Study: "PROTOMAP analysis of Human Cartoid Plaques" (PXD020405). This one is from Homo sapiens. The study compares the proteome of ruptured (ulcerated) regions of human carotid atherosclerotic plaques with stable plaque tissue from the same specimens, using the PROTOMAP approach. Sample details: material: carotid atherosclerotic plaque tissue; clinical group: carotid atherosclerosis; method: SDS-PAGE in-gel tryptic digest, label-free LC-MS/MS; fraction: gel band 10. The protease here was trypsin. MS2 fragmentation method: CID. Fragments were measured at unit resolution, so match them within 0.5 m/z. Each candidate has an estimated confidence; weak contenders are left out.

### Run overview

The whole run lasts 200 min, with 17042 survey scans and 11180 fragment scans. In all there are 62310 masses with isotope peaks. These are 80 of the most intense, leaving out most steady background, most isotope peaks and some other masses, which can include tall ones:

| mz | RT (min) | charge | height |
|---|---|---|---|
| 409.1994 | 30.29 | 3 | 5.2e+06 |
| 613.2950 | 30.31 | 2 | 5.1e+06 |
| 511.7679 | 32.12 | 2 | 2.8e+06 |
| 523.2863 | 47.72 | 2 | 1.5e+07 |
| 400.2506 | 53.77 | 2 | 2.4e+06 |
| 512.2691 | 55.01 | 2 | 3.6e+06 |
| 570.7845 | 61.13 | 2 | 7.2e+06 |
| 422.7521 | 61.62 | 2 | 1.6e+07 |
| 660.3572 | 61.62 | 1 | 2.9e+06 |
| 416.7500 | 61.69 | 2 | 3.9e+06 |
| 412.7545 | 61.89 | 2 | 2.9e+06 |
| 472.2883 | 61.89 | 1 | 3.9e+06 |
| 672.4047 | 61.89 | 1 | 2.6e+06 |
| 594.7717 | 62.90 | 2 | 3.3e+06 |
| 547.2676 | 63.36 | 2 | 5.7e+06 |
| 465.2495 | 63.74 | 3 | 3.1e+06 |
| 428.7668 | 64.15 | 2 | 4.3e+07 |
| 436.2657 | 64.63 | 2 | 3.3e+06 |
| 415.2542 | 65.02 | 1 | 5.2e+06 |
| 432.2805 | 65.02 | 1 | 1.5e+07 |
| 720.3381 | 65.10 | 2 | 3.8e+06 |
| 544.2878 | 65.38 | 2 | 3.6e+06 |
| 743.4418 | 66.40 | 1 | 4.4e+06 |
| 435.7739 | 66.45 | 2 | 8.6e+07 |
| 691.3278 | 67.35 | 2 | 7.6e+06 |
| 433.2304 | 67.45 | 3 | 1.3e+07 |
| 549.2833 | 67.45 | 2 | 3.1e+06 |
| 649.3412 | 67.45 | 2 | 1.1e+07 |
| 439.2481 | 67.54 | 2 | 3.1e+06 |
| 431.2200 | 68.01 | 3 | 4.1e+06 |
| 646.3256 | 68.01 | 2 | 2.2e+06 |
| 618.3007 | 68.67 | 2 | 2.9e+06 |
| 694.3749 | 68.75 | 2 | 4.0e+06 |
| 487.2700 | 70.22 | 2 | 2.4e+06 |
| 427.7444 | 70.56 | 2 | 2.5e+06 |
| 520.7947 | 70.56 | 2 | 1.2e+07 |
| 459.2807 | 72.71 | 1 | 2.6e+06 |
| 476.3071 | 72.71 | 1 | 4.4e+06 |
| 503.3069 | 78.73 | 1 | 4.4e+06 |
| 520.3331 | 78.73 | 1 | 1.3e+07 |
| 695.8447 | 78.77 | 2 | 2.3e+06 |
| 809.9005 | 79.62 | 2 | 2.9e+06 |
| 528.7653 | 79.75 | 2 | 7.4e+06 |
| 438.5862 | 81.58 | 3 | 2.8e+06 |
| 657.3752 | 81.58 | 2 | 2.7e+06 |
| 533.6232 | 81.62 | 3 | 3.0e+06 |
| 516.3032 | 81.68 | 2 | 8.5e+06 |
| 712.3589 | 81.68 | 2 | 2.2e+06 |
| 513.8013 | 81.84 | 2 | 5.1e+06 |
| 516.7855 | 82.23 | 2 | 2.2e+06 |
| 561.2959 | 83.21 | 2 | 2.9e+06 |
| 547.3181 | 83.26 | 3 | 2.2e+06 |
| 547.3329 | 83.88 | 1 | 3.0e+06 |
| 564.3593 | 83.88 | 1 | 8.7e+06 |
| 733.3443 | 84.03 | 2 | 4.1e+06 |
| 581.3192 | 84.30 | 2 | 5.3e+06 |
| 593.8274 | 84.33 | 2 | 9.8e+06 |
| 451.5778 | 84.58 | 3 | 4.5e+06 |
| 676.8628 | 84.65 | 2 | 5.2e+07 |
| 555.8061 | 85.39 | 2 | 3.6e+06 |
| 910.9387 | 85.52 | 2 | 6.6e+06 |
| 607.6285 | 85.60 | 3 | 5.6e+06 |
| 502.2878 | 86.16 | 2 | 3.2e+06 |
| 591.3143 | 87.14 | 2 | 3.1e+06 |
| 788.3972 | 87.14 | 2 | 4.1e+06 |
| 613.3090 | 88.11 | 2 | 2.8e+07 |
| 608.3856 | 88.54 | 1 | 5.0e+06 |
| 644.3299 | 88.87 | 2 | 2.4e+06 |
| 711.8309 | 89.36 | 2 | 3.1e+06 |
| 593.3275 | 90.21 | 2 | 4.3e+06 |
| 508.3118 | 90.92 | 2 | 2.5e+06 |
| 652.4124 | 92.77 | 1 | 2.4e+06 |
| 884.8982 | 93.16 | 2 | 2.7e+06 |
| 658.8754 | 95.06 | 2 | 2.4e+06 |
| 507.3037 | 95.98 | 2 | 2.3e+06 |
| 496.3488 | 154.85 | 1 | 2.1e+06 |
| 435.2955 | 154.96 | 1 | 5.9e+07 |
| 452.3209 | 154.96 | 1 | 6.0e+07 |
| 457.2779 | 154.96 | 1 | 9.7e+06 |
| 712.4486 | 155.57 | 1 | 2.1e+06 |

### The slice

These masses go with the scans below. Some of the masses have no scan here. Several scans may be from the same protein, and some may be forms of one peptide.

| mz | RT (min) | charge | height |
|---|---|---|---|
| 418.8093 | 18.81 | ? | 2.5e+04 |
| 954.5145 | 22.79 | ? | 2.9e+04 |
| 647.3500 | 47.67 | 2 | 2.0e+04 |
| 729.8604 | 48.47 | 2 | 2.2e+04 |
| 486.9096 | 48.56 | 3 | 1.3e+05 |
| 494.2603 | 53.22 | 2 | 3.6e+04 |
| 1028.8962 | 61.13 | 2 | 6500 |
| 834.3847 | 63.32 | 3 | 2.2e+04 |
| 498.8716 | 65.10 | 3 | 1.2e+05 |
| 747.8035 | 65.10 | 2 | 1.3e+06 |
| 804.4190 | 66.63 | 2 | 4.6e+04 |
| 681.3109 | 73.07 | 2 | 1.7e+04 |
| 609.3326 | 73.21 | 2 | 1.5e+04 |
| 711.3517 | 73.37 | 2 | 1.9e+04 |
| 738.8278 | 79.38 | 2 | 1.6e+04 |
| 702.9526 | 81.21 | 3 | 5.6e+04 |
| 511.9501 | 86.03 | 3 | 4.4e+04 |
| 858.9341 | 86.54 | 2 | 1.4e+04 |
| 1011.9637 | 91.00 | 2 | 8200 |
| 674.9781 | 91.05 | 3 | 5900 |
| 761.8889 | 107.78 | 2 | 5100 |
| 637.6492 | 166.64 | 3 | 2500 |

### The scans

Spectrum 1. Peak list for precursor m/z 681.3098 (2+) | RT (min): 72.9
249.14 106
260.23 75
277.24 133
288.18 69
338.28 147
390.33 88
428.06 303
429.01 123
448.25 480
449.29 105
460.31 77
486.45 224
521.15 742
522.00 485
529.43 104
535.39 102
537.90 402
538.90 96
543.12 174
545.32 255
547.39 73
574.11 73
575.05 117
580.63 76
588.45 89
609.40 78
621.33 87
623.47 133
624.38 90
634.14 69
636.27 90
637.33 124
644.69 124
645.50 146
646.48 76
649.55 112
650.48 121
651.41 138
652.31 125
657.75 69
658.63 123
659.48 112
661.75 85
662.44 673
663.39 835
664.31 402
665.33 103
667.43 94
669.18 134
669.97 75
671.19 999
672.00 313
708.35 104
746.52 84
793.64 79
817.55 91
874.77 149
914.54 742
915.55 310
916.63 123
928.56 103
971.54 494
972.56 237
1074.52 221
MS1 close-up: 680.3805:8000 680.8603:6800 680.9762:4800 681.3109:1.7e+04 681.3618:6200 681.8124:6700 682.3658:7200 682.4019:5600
Assignments: 746.52: y6 | 817.55: y7 +A | 914.54: y8 +P | 1074.52: y9 +C(+57.02) | 537.90: y9 2+ | 288.18: b2 +C(+71.04)L | 260.23: a2 | 448.25: b3 or y3 | 545.32: b4 or y4 | 915.55: y8 M+1
What it could be:
  C(+71.04)LC(+57.02)PASNPLC(+57.02)R (55%)
Source protein: EGF-containing fibulin-like extracellular matrix protein 2 (EFEMP2, O95967), if the peptide is right

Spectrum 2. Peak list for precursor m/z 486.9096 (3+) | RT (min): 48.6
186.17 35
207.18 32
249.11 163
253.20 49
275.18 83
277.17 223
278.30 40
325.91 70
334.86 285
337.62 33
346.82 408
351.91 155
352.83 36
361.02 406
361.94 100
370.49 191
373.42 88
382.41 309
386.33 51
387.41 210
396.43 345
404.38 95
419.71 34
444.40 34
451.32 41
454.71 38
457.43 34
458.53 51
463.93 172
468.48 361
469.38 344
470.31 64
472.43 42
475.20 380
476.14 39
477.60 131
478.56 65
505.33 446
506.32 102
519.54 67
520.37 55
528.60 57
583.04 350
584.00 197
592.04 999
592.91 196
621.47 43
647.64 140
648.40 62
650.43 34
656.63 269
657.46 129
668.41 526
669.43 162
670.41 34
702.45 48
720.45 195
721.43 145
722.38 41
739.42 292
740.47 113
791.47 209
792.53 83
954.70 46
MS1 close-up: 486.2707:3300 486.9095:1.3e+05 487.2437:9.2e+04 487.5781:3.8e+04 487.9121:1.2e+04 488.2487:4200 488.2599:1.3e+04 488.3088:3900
Assignments: 275.18: y2 +QK | 404.38: y3 +E | 505.33: y4 +T | 253.20: y4 2+ | 668.41: y5 +Y | 334.86: y5 2+ | 739.42: y6 +A | 370.49: y6 2+ | 419.71: y7 2+ +V | 592.04: y10 2+ +DKT | 656.63: y11 2+ +E | 277.17: b2 +FE | 621.47: b5 +DKT | 720.45: b6 +V | 361.02: b6 2+ | 791.47: b7 +A | 396.43: b7 2+ | 477.60: b8 2+ +Y | 386.33: y3-H2O | 650.43: y5-H2O | 702.45: b6-H2O | 351.91: b6-H2O 2+ | 387.41: b7-H2O 2+ | 249.11: a2 | 506.32: y4 M+1 | 669.43: y5 M+1 | 740.47: y6 M+1 | 792.53: b7 M+1
What it could be:
  FEDKTVAYTEQK (99%)
Source protein: Protein disulfide-isomerase A3 (PDIA3, P30101)

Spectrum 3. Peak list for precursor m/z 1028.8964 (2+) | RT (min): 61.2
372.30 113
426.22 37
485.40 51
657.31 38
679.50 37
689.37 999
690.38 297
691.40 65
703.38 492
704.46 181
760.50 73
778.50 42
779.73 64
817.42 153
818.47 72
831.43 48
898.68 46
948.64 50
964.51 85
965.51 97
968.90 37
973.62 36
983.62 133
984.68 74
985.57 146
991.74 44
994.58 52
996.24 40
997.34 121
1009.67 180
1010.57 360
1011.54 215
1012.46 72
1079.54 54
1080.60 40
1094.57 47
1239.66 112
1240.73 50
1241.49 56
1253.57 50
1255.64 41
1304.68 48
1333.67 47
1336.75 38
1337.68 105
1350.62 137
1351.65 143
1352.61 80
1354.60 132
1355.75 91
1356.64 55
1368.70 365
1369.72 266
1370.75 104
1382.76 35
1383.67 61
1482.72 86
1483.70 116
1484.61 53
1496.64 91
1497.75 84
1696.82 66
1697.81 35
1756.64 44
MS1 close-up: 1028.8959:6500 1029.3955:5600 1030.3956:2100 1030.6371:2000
Assignments: 760.50: y6 | 817.42: y7 +G | 964.51: y8 +M(+15.99) | 1079.54: y9 +D | 1239.66: y10 +C(+57.02) | 1368.70: y11 +E | 1482.72: y12 +N | 1696.82: y14 +DV | 898.68: y15 2+ +V | 985.57: y16 2+ +C(+71.04) | 689.37: y5 or b6 | 1350.62: b12-H2O or y11-H2O | 1351.65: b12-NH3 or y11-NH3 | 1080.60: y9 M+1 | 1369.72: y11 M+1 | 1697.81: y14 M+1
What it could be:
  SC(+71.04)VDVNEC(+57.02)DM(+15.99)GAPC(+57.02)EQR (75%)
Source protein: EGF-containing fibulin-like extracellular matrix protein 2 (EFEMP2, O95967), if the peptide is right

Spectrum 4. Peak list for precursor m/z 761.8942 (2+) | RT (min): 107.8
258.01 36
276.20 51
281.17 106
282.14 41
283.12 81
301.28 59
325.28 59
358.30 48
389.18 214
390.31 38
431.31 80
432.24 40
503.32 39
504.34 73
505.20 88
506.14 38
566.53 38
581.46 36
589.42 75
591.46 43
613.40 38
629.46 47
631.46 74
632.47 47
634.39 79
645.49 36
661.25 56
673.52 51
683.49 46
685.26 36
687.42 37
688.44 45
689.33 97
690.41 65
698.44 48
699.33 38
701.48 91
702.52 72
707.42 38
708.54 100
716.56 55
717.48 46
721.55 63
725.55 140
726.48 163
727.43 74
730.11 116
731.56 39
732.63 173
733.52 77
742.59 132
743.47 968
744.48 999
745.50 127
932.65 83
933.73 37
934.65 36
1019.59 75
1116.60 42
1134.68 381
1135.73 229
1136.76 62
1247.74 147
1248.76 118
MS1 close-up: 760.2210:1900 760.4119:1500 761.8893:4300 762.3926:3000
Assignments: 503.32: y4 | 1134.68: y9 | 389.18: b3 +QFL | 631.46: b5 +IE | 744.48: b6 +I | 613.40: b5-H2O | 726.48: b6-H2O | 1247.74: y10 or b10 | 745.50: b6 M+1 | 1135.73: y9 M+1
What it could be:
  QFLIEIM(+15.99)EINEK (99%)
Source protein: Iron-sulfur cluster co-chaperone protein HscB (HSCB, Q8IWL3)

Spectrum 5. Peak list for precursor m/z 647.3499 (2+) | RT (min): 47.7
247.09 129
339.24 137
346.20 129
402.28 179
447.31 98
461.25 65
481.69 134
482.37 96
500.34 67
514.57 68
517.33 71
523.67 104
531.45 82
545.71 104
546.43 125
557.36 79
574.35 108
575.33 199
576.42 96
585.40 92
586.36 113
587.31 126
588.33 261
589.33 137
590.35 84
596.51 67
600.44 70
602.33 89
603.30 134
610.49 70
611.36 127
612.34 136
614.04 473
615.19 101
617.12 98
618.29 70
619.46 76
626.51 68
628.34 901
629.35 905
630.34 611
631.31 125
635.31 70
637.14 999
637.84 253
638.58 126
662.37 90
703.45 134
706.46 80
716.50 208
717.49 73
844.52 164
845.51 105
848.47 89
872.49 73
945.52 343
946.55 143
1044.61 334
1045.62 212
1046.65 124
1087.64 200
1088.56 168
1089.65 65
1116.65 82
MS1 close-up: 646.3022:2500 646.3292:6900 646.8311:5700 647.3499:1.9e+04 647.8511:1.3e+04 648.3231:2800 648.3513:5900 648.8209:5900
Assignments: 588.33: y4 | 848.47: y6 +ME | 602.33: y9 2+ +LLE | 574.35: b5 | 703.45: b6 +E | 1116.65: b9 +KRE | 557.36: b5-NH3 | 637.14: parent-H2O 2+
What it could be:
  SLLEMEKRER selected as M+3 (85%)
Source protein: Protein phosphatase 1 regulatory subunit 12A (PPP1R12A, O14974)

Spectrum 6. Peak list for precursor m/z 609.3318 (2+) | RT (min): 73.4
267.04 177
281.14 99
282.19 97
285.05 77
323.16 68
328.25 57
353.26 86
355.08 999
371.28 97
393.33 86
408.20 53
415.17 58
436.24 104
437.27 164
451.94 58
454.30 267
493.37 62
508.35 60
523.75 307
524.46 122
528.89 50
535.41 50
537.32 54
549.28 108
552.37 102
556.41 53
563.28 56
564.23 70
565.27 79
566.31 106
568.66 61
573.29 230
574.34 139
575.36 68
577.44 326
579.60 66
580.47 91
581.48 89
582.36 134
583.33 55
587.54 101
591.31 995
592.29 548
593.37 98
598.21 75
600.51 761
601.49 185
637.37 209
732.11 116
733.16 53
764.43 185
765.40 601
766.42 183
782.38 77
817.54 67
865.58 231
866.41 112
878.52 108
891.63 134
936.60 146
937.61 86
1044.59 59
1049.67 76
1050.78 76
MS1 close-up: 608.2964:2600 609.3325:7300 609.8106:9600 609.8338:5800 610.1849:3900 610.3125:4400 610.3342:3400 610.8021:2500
Assignments: 393.33: y3 +VM(+15.99)K | 764.43: y7 | 865.58: y8 +T | 936.60: y9 +A | 1049.67: y10 +L | 353.26: b4 | 454.30: b5 +T | 436.24: b5-H2O | 493.37: b6-H2O | 600.51: parent-H2O 2+ | 866.41: y8 M+1 | 937.61: y9 M+1
What it could be:
  PALATGNTVVM(+15.99)K (99%)
Source protein: Aldehyde dehydrogenase X, mitochondrial (ALDH1B1, P30837)

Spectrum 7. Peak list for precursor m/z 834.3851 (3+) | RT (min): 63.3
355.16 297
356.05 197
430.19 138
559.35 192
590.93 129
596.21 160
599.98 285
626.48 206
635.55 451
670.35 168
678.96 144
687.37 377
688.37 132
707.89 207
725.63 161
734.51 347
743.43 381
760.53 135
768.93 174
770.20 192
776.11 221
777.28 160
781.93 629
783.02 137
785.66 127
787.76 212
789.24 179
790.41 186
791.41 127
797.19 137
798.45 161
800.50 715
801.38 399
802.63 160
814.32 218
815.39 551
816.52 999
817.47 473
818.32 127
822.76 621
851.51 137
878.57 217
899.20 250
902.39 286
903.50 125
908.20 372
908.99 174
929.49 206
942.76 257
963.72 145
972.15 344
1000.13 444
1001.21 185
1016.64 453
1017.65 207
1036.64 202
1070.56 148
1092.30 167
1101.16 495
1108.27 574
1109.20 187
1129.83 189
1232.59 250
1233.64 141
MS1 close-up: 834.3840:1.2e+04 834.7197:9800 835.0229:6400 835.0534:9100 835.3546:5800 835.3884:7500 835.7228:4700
Assignments: 430.19: y4 | 559.35: y5 +E | 687.37: y6 +Q | 929.49: y8 +EL | 1016.64: y9 +S | 1232.59: y11 +SE | 878.57: y17 2+ | 942.76: y18 2+ +Q | 1000.13: y19 2+ +D | 1108.27: y21 2+ +SE | 781.93: y22 3+ +Q | 815.39: y23 3+ +T | 902.39: b8 | 1070.56: b10 +PA | 599.98: b12 2+ +GA | 635.55: b13 2+ +A | 743.43: b15 2+ +SE | 851.51: b17 2+ +SE | 908.20: b18 2+ +L | 972.15: b19 2+ +Q | 1036.64: b20 2+ +E | 1101.16: b21 2+ +E | 1129.83: b22 2+ +G | 590.93: b12-H2O 2+ | 626.48: b13-H2O 2+ | 734.51: b15-H2O 2+ | 678.96: b14 2+ or y13-H2O 2+ | 800.50: y7 or y16 2+ | 688.37: y6 M+1 | 903.50: b8 M+1 | 1017.65: y9 M+1 | 1233.64: y11 M+1
What it could be:
  GTQSEDQRPAGAASESELQEEGPK (99%)
Source protein: Uncharacterized protein C16orf86 (C16orf86, Q6ZW13)

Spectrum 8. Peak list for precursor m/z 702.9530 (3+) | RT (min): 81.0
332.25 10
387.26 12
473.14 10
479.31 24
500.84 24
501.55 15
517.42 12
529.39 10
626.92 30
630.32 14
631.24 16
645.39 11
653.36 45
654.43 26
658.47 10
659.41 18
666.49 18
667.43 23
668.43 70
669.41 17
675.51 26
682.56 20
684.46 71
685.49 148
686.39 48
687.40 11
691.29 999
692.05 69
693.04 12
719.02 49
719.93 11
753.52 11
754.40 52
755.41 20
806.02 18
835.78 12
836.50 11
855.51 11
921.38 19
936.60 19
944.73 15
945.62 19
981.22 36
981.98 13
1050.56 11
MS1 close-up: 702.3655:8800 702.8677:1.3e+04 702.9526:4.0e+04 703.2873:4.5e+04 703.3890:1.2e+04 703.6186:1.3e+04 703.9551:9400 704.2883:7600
Assignments: 479.31: y4 | 653.36: y5 +C(+71.04) | 754.40: y6 +T | 626.92: b11 2+ | 981.22: b17 2+ | 668.43: b12-H2O 2+ | 719.02: b13-H2O 2+ | 755.41: y6 M+1
What it could be:
  SLGEC(+57.02)C(+57.02)DVEDSTTC(+71.04)FNAK (40%)
Source protein: Vitamin D-binding protein (GC, P02774), if the peptide is right

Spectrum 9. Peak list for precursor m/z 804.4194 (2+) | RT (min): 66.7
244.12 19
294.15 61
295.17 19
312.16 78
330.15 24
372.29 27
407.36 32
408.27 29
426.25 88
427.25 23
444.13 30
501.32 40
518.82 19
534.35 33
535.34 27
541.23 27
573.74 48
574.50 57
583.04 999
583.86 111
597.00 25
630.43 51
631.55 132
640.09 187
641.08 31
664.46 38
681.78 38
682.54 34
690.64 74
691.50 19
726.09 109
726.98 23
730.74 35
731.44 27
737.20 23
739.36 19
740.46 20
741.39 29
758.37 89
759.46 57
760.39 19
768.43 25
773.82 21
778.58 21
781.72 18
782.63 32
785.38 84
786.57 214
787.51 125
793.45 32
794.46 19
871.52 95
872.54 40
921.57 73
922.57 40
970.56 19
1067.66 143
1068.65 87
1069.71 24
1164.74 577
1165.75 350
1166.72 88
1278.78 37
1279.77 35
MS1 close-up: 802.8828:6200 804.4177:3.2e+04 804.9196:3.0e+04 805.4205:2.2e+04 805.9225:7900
Assignments: 244.12: y2 +PK | 372.29: y3 +K | 501.32: y4 +E | 630.43: y5 +E | 758.37: y6 +Q | 871.52: y7 +I | 970.56: y8 +V | 1067.66: y9 +P | 534.35: y9 2+ | 1164.74: y10 +P | 583.04: y10 2+ | 1278.78: y11 +N | 640.09: y11 2+ | 726.09: y13 2+ +AT | 330.15: b3 +(+27.99)-EAT | 444.13: b4 +N | 541.23: b5 +P | 740.46: y6-H2O | 741.39: y6-NH3 | 312.16: b3-H2O | 426.25: b4-H2O | 872.54: y7 M+1 | 1068.65: y9 M+1 | 1165.75: y10 M+1 | 1279.77: y11 M+1
What it could be:
  (+27.99)-EATNPPVIQEEKPK (85%)
Source protein: Protein disulfide-isomerase A3 (PDIA3, P30101)

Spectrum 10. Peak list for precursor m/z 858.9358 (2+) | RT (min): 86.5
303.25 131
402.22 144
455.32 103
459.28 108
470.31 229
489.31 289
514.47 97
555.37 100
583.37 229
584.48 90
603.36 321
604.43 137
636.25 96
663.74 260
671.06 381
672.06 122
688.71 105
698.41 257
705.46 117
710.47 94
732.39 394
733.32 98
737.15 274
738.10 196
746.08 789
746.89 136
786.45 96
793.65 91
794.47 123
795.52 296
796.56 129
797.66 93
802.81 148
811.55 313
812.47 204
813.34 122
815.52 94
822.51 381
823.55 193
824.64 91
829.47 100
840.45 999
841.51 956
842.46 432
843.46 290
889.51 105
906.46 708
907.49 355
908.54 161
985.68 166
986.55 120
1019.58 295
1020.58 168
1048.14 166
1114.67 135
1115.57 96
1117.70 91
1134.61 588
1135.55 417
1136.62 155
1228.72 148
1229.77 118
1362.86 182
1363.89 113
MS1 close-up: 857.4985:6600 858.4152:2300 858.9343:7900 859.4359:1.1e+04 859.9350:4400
Assignments: 303.25: y2 +QR | 402.22: y3 +V | 489.31: y4 +S | 603.36: y5 +N | 732.39: y6 +E | 906.46: y7 +C(+71.04) | 1019.58: y8 +L | 1134.61: y9 +D | 746.08: y12 2+ +QDI | 470.31: b4 | 583.37: b5 +I | 698.41: b6 +D | 811.55: b7 +L | 985.68: b8 +C(+71.04) | 1114.67: b9 +E | 1228.72: b10 +N | 794.47: b7-NH3 | 555.37: a5 | 584.48: b5 M+1 | 604.43: y5 M+1 | 733.32: y6 M+1 | 812.47: b7 M+1 | 907.49: y7 M+1 | 986.55: b8 M+1 | 1020.58: y8 M+1 | 1115.57: b9 M+1 | 1135.55: y9 M+1 | 1229.77: b10 M+1
What it could be:
  IIQDIDLC(+71.04)ENSVQR (90%)
Source protein: Tumor necrosis factor receptor superfamily member 11B (TNFRSF11B, O00300)

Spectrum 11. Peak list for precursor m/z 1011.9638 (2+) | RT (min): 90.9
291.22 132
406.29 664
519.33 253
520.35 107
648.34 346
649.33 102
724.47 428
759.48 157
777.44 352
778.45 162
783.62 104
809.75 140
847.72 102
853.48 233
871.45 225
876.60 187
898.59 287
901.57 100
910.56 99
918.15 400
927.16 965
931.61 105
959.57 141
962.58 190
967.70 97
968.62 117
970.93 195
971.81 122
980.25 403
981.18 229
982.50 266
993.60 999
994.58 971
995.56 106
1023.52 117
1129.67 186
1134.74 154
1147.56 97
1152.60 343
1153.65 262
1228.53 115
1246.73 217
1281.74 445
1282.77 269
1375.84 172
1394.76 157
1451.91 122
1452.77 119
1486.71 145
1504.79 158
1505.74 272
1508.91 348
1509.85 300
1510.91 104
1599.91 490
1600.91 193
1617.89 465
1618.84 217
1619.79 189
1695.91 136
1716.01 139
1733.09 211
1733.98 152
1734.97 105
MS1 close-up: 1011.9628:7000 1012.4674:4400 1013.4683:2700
Assignments: 291.22: y3 +SGK | 406.29: y4 +N(+0.98) | 519.33: y5 +L | 648.34: y6 +E | 777.44: y7 +E | 876.60: y8 +V | 1023.52: y9 +M(+15.99) | 1152.60: y10 +E | 1281.74: y11 +E | 1394.76: y12 +L | 1508.91: y14 +GG | 898.59: y17 2+ +TGE | 927.16: y18 2+ +G | 962.58: y19 2+ +A | 871.45: b10 | 1147.56: b12 +EM(+15.99) | 1246.73: b13 +V | 1504.79: b15 +EE | 1617.89: b16 +L | 759.48: y7-H2O | 918.15: y18-H2O 2+ | 724.47: b9-H2O | 853.48: b10-H2O | 982.50: b11-H2O | 1486.71: b15-H2O | 520.35: y5 M+1 | 649.33: y6 M+1 | 778.45: y7 M+1 | 1153.65: y10 M+1 | 1282.77: y11 M+1 | 1509.85: y14 M+1 | 1618.84: b16 M+1
What it could be:
  VAGTGEGGLEEM(+15.99)VEELN(+0.98)SGK (90%)
Source protein: Drebrin-like protein (DBNL, Q9UJU6)

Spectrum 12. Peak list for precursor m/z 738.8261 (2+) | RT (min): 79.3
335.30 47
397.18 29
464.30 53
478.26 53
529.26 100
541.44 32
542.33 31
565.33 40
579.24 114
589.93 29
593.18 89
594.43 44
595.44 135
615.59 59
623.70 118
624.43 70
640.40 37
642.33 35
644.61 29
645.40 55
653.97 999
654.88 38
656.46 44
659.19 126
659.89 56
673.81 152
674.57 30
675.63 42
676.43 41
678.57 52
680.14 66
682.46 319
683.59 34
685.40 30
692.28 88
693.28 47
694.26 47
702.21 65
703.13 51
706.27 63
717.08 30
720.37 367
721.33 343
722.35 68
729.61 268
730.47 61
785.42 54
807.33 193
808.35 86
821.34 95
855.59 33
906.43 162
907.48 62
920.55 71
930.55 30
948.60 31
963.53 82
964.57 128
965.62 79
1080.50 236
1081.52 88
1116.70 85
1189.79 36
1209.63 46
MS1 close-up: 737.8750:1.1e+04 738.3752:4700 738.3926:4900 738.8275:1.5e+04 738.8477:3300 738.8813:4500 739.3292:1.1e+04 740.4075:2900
Assignments: 335.30: y2 +C(+57.02)R | 464.30: y3 +E | 579.24: y4 +D | 692.28: y5 +I | 807.33: y6 +D | 906.43: y7 +V | 1080.50: y8 +C(+71.04) | 1209.63: y9 +E | 653.97: y10 2+ +P | 682.46: y11 2+ +G | 397.18: b4 | 785.42: b7 +C(+71.04)VD | 642.33: a6 | 729.61: parent-H2O 2+ | 693.28: y5 M+1 | 808.35: y6 M+1 | 907.48: y7 M+1 | 1081.52: y8 M+1
What it could be:
  IGPEC(+71.04)VDIDEC(+57.02)R (90%)
Source protein: EGF-containing fibulin-like extracellular matrix protein 2 (EFEMP2, O95967)

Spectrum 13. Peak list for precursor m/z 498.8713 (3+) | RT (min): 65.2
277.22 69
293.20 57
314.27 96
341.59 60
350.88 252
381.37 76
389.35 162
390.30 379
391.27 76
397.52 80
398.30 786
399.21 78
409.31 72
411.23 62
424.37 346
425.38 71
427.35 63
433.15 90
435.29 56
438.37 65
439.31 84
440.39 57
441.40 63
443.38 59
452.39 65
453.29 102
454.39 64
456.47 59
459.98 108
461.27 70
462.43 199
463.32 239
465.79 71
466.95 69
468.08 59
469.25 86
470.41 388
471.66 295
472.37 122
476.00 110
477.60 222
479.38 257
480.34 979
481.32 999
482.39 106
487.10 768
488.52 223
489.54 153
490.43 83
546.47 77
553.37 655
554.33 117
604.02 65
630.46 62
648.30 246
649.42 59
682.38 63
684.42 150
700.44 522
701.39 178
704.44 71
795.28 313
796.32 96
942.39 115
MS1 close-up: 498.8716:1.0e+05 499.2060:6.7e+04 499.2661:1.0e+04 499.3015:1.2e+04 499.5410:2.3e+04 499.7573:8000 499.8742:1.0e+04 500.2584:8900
Assignments: 390.30: y3 +TNR | 553.37: y4 +Y | 700.44: y5 +F | 350.88: y5 2+ | 424.37: y6 2+ +M(+15.99) | 459.98: y7 2+ +A | 648.30: b6 | 795.28: b7 +M(+15.99) | 398.30: b7 2+ | 942.39: b8 +F | 471.66: b8 2+ | 682.38: y5-H2O | 389.35: b7-H2O 2+ | 554.33: y4 M+1 | 649.42: b6 M+1 | 701.39: y5 M+1 | 796.32: b7 M+1
What it could be:
  EM(+15.99)NDAAM(+15.99)FYTNR (99%)
Source protein: Adenylyl cyclase-associated protein 1 (CAP1, Q01518)

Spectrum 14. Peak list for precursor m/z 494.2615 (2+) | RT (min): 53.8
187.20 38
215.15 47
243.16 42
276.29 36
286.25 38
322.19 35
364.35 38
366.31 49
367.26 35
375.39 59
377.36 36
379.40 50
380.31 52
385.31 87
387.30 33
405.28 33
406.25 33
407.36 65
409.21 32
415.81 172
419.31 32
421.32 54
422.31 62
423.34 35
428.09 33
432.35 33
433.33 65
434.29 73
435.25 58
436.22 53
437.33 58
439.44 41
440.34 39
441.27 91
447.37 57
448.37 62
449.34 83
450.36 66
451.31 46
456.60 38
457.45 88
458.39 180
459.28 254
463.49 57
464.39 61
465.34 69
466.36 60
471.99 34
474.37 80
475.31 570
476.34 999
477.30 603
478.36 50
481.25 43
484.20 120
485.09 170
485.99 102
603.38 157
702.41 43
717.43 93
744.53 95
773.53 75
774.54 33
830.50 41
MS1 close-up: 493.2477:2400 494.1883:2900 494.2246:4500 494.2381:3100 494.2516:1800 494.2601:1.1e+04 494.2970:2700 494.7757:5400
Assignments: no assignments
What it could be: not identified

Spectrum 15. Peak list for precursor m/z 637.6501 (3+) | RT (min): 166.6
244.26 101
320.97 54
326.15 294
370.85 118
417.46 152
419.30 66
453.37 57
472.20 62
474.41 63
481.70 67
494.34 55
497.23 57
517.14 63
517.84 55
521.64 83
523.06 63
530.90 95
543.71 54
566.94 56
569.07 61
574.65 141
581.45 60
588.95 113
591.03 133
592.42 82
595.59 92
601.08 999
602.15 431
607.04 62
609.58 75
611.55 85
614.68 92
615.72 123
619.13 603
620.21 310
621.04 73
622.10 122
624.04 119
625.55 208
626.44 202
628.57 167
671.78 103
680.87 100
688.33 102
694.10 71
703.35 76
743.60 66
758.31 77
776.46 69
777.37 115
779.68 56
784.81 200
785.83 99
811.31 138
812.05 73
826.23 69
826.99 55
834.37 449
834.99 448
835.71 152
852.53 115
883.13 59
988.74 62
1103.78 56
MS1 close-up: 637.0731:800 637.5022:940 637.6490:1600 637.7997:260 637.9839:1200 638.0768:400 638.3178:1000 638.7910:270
Assignments: no assignments
What it could be: unknown

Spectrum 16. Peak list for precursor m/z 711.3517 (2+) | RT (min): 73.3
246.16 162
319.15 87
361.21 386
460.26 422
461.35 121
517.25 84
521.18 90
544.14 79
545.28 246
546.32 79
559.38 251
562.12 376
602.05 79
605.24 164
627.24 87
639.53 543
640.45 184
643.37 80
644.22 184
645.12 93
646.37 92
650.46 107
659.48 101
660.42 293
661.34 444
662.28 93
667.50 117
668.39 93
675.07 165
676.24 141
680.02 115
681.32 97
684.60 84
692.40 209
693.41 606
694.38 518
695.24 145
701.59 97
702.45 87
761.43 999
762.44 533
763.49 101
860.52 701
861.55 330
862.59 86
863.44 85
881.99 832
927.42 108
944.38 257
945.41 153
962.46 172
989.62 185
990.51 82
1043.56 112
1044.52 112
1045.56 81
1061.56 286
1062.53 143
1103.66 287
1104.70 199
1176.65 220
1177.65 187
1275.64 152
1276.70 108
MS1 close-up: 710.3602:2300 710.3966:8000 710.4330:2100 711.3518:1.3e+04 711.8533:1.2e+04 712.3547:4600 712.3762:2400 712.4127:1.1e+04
Assignments: 246.16: y2 +VK | 361.21: y3 +D | 460.26: y4 +V | 559.38: y5 +V | 660.42: y6 +T | 761.43: y7 +T | 860.52: y8 +V | 989.62: y9 +E | 1103.66: y10 +N | 639.53: y11 2+ +C(+71.04) | 319.15: b3 +SGC(+71.04) | 562.12: b5 +NE | 661.34: b6 +V | 962.46: b9 +TTV | 1061.56: b10 +V | 1176.65: b11 +D | 1275.64: b12 +V | 544.14: b5-H2O | 545.28: b5-NH3 | 644.22: b6-NH3 | 944.38: b9-H2O | 1043.56: b10-H2O | 1044.52: b10-NH3 | 643.37: y6-NH3 or b6-H2O | 461.35: y4 M+1 | 546.32: b5-NH3 M+1 | 645.12: b6-NH3 M+1 | 662.28: b6 M+1 | 861.55: y8 M+1 | 990.51: y9 M+1 | 1045.56: b10-NH3 M+1 | 1062.53: b10 M+1 | 1104.70: y10 M+1 | 1177.65: b11 M+1 | 1276.70: b12 M+1
What it could be:
  SGC(+71.04)NEVTTVVDVK (90%)
Source protein: Secreted frizzled-related protein 4 (SFRP4, Q6FHJ7)

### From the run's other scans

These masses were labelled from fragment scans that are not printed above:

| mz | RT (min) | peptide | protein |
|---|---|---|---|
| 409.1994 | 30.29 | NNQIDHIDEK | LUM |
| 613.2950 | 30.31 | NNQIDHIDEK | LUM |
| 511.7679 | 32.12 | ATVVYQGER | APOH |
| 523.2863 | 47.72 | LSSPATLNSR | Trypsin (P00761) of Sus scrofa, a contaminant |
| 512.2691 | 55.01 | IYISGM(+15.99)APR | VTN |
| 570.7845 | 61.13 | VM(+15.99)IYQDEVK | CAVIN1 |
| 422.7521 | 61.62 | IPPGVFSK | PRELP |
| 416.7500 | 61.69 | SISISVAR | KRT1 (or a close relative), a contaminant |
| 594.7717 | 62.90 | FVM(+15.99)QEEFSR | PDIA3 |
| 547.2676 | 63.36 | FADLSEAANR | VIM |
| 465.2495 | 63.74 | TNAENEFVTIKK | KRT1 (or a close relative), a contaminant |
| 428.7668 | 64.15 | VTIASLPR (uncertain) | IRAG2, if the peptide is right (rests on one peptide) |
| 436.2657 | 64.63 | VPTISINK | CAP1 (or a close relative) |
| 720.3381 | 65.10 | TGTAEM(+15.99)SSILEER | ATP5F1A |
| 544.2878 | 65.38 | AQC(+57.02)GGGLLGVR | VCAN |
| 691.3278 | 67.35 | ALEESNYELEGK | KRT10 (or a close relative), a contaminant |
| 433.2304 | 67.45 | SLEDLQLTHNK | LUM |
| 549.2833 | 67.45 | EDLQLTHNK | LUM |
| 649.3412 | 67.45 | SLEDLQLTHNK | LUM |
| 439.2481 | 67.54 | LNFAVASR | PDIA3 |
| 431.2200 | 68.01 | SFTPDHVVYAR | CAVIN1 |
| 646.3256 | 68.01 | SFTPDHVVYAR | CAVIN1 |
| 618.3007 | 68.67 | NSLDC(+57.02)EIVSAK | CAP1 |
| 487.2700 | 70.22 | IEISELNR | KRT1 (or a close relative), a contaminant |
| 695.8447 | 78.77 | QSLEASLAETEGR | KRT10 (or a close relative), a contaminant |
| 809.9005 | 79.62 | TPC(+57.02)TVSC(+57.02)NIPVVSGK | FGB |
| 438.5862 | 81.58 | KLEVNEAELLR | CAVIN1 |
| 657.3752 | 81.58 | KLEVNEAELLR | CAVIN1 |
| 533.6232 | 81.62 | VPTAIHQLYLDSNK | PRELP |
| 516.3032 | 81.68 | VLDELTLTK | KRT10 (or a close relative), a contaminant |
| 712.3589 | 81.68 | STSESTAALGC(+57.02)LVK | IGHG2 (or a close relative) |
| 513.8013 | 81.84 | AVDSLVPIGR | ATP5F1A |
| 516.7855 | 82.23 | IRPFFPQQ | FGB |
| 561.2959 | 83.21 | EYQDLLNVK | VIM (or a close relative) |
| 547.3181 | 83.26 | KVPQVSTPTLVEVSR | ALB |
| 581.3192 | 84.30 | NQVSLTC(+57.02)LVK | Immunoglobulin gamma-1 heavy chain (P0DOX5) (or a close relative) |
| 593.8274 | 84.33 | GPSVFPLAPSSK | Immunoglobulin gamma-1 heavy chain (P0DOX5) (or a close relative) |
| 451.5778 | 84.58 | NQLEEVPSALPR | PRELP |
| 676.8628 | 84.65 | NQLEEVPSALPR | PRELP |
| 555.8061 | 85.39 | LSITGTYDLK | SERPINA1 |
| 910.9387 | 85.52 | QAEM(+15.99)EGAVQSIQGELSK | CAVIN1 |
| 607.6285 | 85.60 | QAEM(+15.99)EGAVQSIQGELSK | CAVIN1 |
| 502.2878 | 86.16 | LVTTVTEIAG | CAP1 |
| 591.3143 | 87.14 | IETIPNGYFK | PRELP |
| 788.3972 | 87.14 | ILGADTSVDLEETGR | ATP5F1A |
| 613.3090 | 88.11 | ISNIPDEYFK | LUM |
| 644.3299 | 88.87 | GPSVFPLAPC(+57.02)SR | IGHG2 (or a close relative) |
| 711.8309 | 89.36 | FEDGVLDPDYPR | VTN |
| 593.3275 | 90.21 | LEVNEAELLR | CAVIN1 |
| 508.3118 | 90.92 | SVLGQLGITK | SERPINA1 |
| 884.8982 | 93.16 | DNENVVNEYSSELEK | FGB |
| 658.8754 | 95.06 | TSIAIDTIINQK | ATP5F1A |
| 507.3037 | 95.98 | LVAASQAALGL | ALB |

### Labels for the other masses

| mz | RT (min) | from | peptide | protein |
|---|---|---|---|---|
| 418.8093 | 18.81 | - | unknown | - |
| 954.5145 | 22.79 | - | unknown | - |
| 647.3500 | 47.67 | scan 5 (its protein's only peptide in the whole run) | SLLEMEKRER selected as M+3 | PPP1R12A (rests on one peptide) |
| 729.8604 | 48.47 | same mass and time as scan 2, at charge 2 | FEDKTVAYTEQK | PDIA3 |
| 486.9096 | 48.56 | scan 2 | FEDKTVAYTEQK | PDIA3 |
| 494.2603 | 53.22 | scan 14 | unknown | - |
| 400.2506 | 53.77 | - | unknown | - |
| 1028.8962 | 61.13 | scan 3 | SC(+71.04)VDVNEC(+57.02)DM(+15.99)GAPC(+57.02)EQR (uncertain) | EFEMP2, if the peptide is right |
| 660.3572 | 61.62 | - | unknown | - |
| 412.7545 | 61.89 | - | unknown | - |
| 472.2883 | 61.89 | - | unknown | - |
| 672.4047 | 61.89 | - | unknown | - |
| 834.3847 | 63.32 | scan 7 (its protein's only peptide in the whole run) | GTQSEDQRPAGAASESELQEEGPK | C16orf86 (rests on one peptide) |
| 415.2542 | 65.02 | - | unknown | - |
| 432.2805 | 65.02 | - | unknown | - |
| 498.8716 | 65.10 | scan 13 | EM(+15.99)NDAAM(+15.99)FYTNR | CAP1 |
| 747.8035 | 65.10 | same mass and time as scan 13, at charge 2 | EM(+15.99)NDAAM(+15.99)FYTNR | CAP1 |
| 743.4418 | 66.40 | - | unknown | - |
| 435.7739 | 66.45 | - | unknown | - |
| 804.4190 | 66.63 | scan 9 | (+27.99)-EATNPPVIQEEKPK | PDIA3 |
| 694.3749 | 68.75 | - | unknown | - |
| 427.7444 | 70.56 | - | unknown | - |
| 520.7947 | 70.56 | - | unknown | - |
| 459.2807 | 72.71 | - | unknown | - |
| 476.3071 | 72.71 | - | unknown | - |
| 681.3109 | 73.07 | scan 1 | C(+71.04)LC(+57.02)PASNPLC(+57.02)R (uncertain) | EFEMP2, if the peptide is right |
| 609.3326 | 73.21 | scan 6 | PALATGNTVVM(+15.99)K | ALDH1B1 |
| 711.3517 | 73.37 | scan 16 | SGC(+71.04)NEVTTVVDVK | SFRP4 |
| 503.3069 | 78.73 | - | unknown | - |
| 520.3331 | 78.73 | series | probably a PEG-type polymer or detergent, one of a series 44.026 Da apart in neutral mass | - |
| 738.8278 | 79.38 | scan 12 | IGPEC(+71.04)VDIDEC(+57.02)R | EFEMP2 |
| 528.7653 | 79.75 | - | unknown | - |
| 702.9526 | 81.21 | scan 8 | SLGEC(+57.02)C(+57.02)DVEDSTTC(+71.04)FNAK (only a guess) | GC, if the peptide is right |
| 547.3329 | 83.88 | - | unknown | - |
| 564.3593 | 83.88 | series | probably a PEG-type polymer or detergent, one of a series 44.026 Da apart in neutral mass | - |
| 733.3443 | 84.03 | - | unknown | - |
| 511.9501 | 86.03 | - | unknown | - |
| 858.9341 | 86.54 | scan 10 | IIQDIDLC(+71.04)ENSVQR | TNFRSF11B |
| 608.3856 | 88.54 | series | probably a PEG-type polymer or detergent, one of a series 44.026 Da apart in neutral mass | - |
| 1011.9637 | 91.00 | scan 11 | VAGTGEGGLEEM(+15.99)VEELN(+0.98)SGK | DBNL |
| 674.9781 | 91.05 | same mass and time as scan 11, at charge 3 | VAGTGEGGLEEM(+15.99)VEELN(+0.98)SGK | DBNL |
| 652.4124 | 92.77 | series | probably a PEG-type polymer or detergent, one of a series 44.026 Da apart in neutral mass | - |
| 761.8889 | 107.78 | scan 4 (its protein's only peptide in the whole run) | QFLIEIM(+15.99)EINEK | HSCB (rests on one peptide) |
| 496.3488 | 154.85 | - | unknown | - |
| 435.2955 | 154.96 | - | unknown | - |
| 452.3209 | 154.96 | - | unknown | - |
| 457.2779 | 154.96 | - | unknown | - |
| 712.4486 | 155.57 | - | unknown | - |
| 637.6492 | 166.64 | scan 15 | unknown | - |

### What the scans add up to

- Scans 2 and 9: 2 peptides of Protein disulfide-isomerase A3 (PDIA3, P30101). These scans cover residues 215-226 and 483-496 of its 505 residues.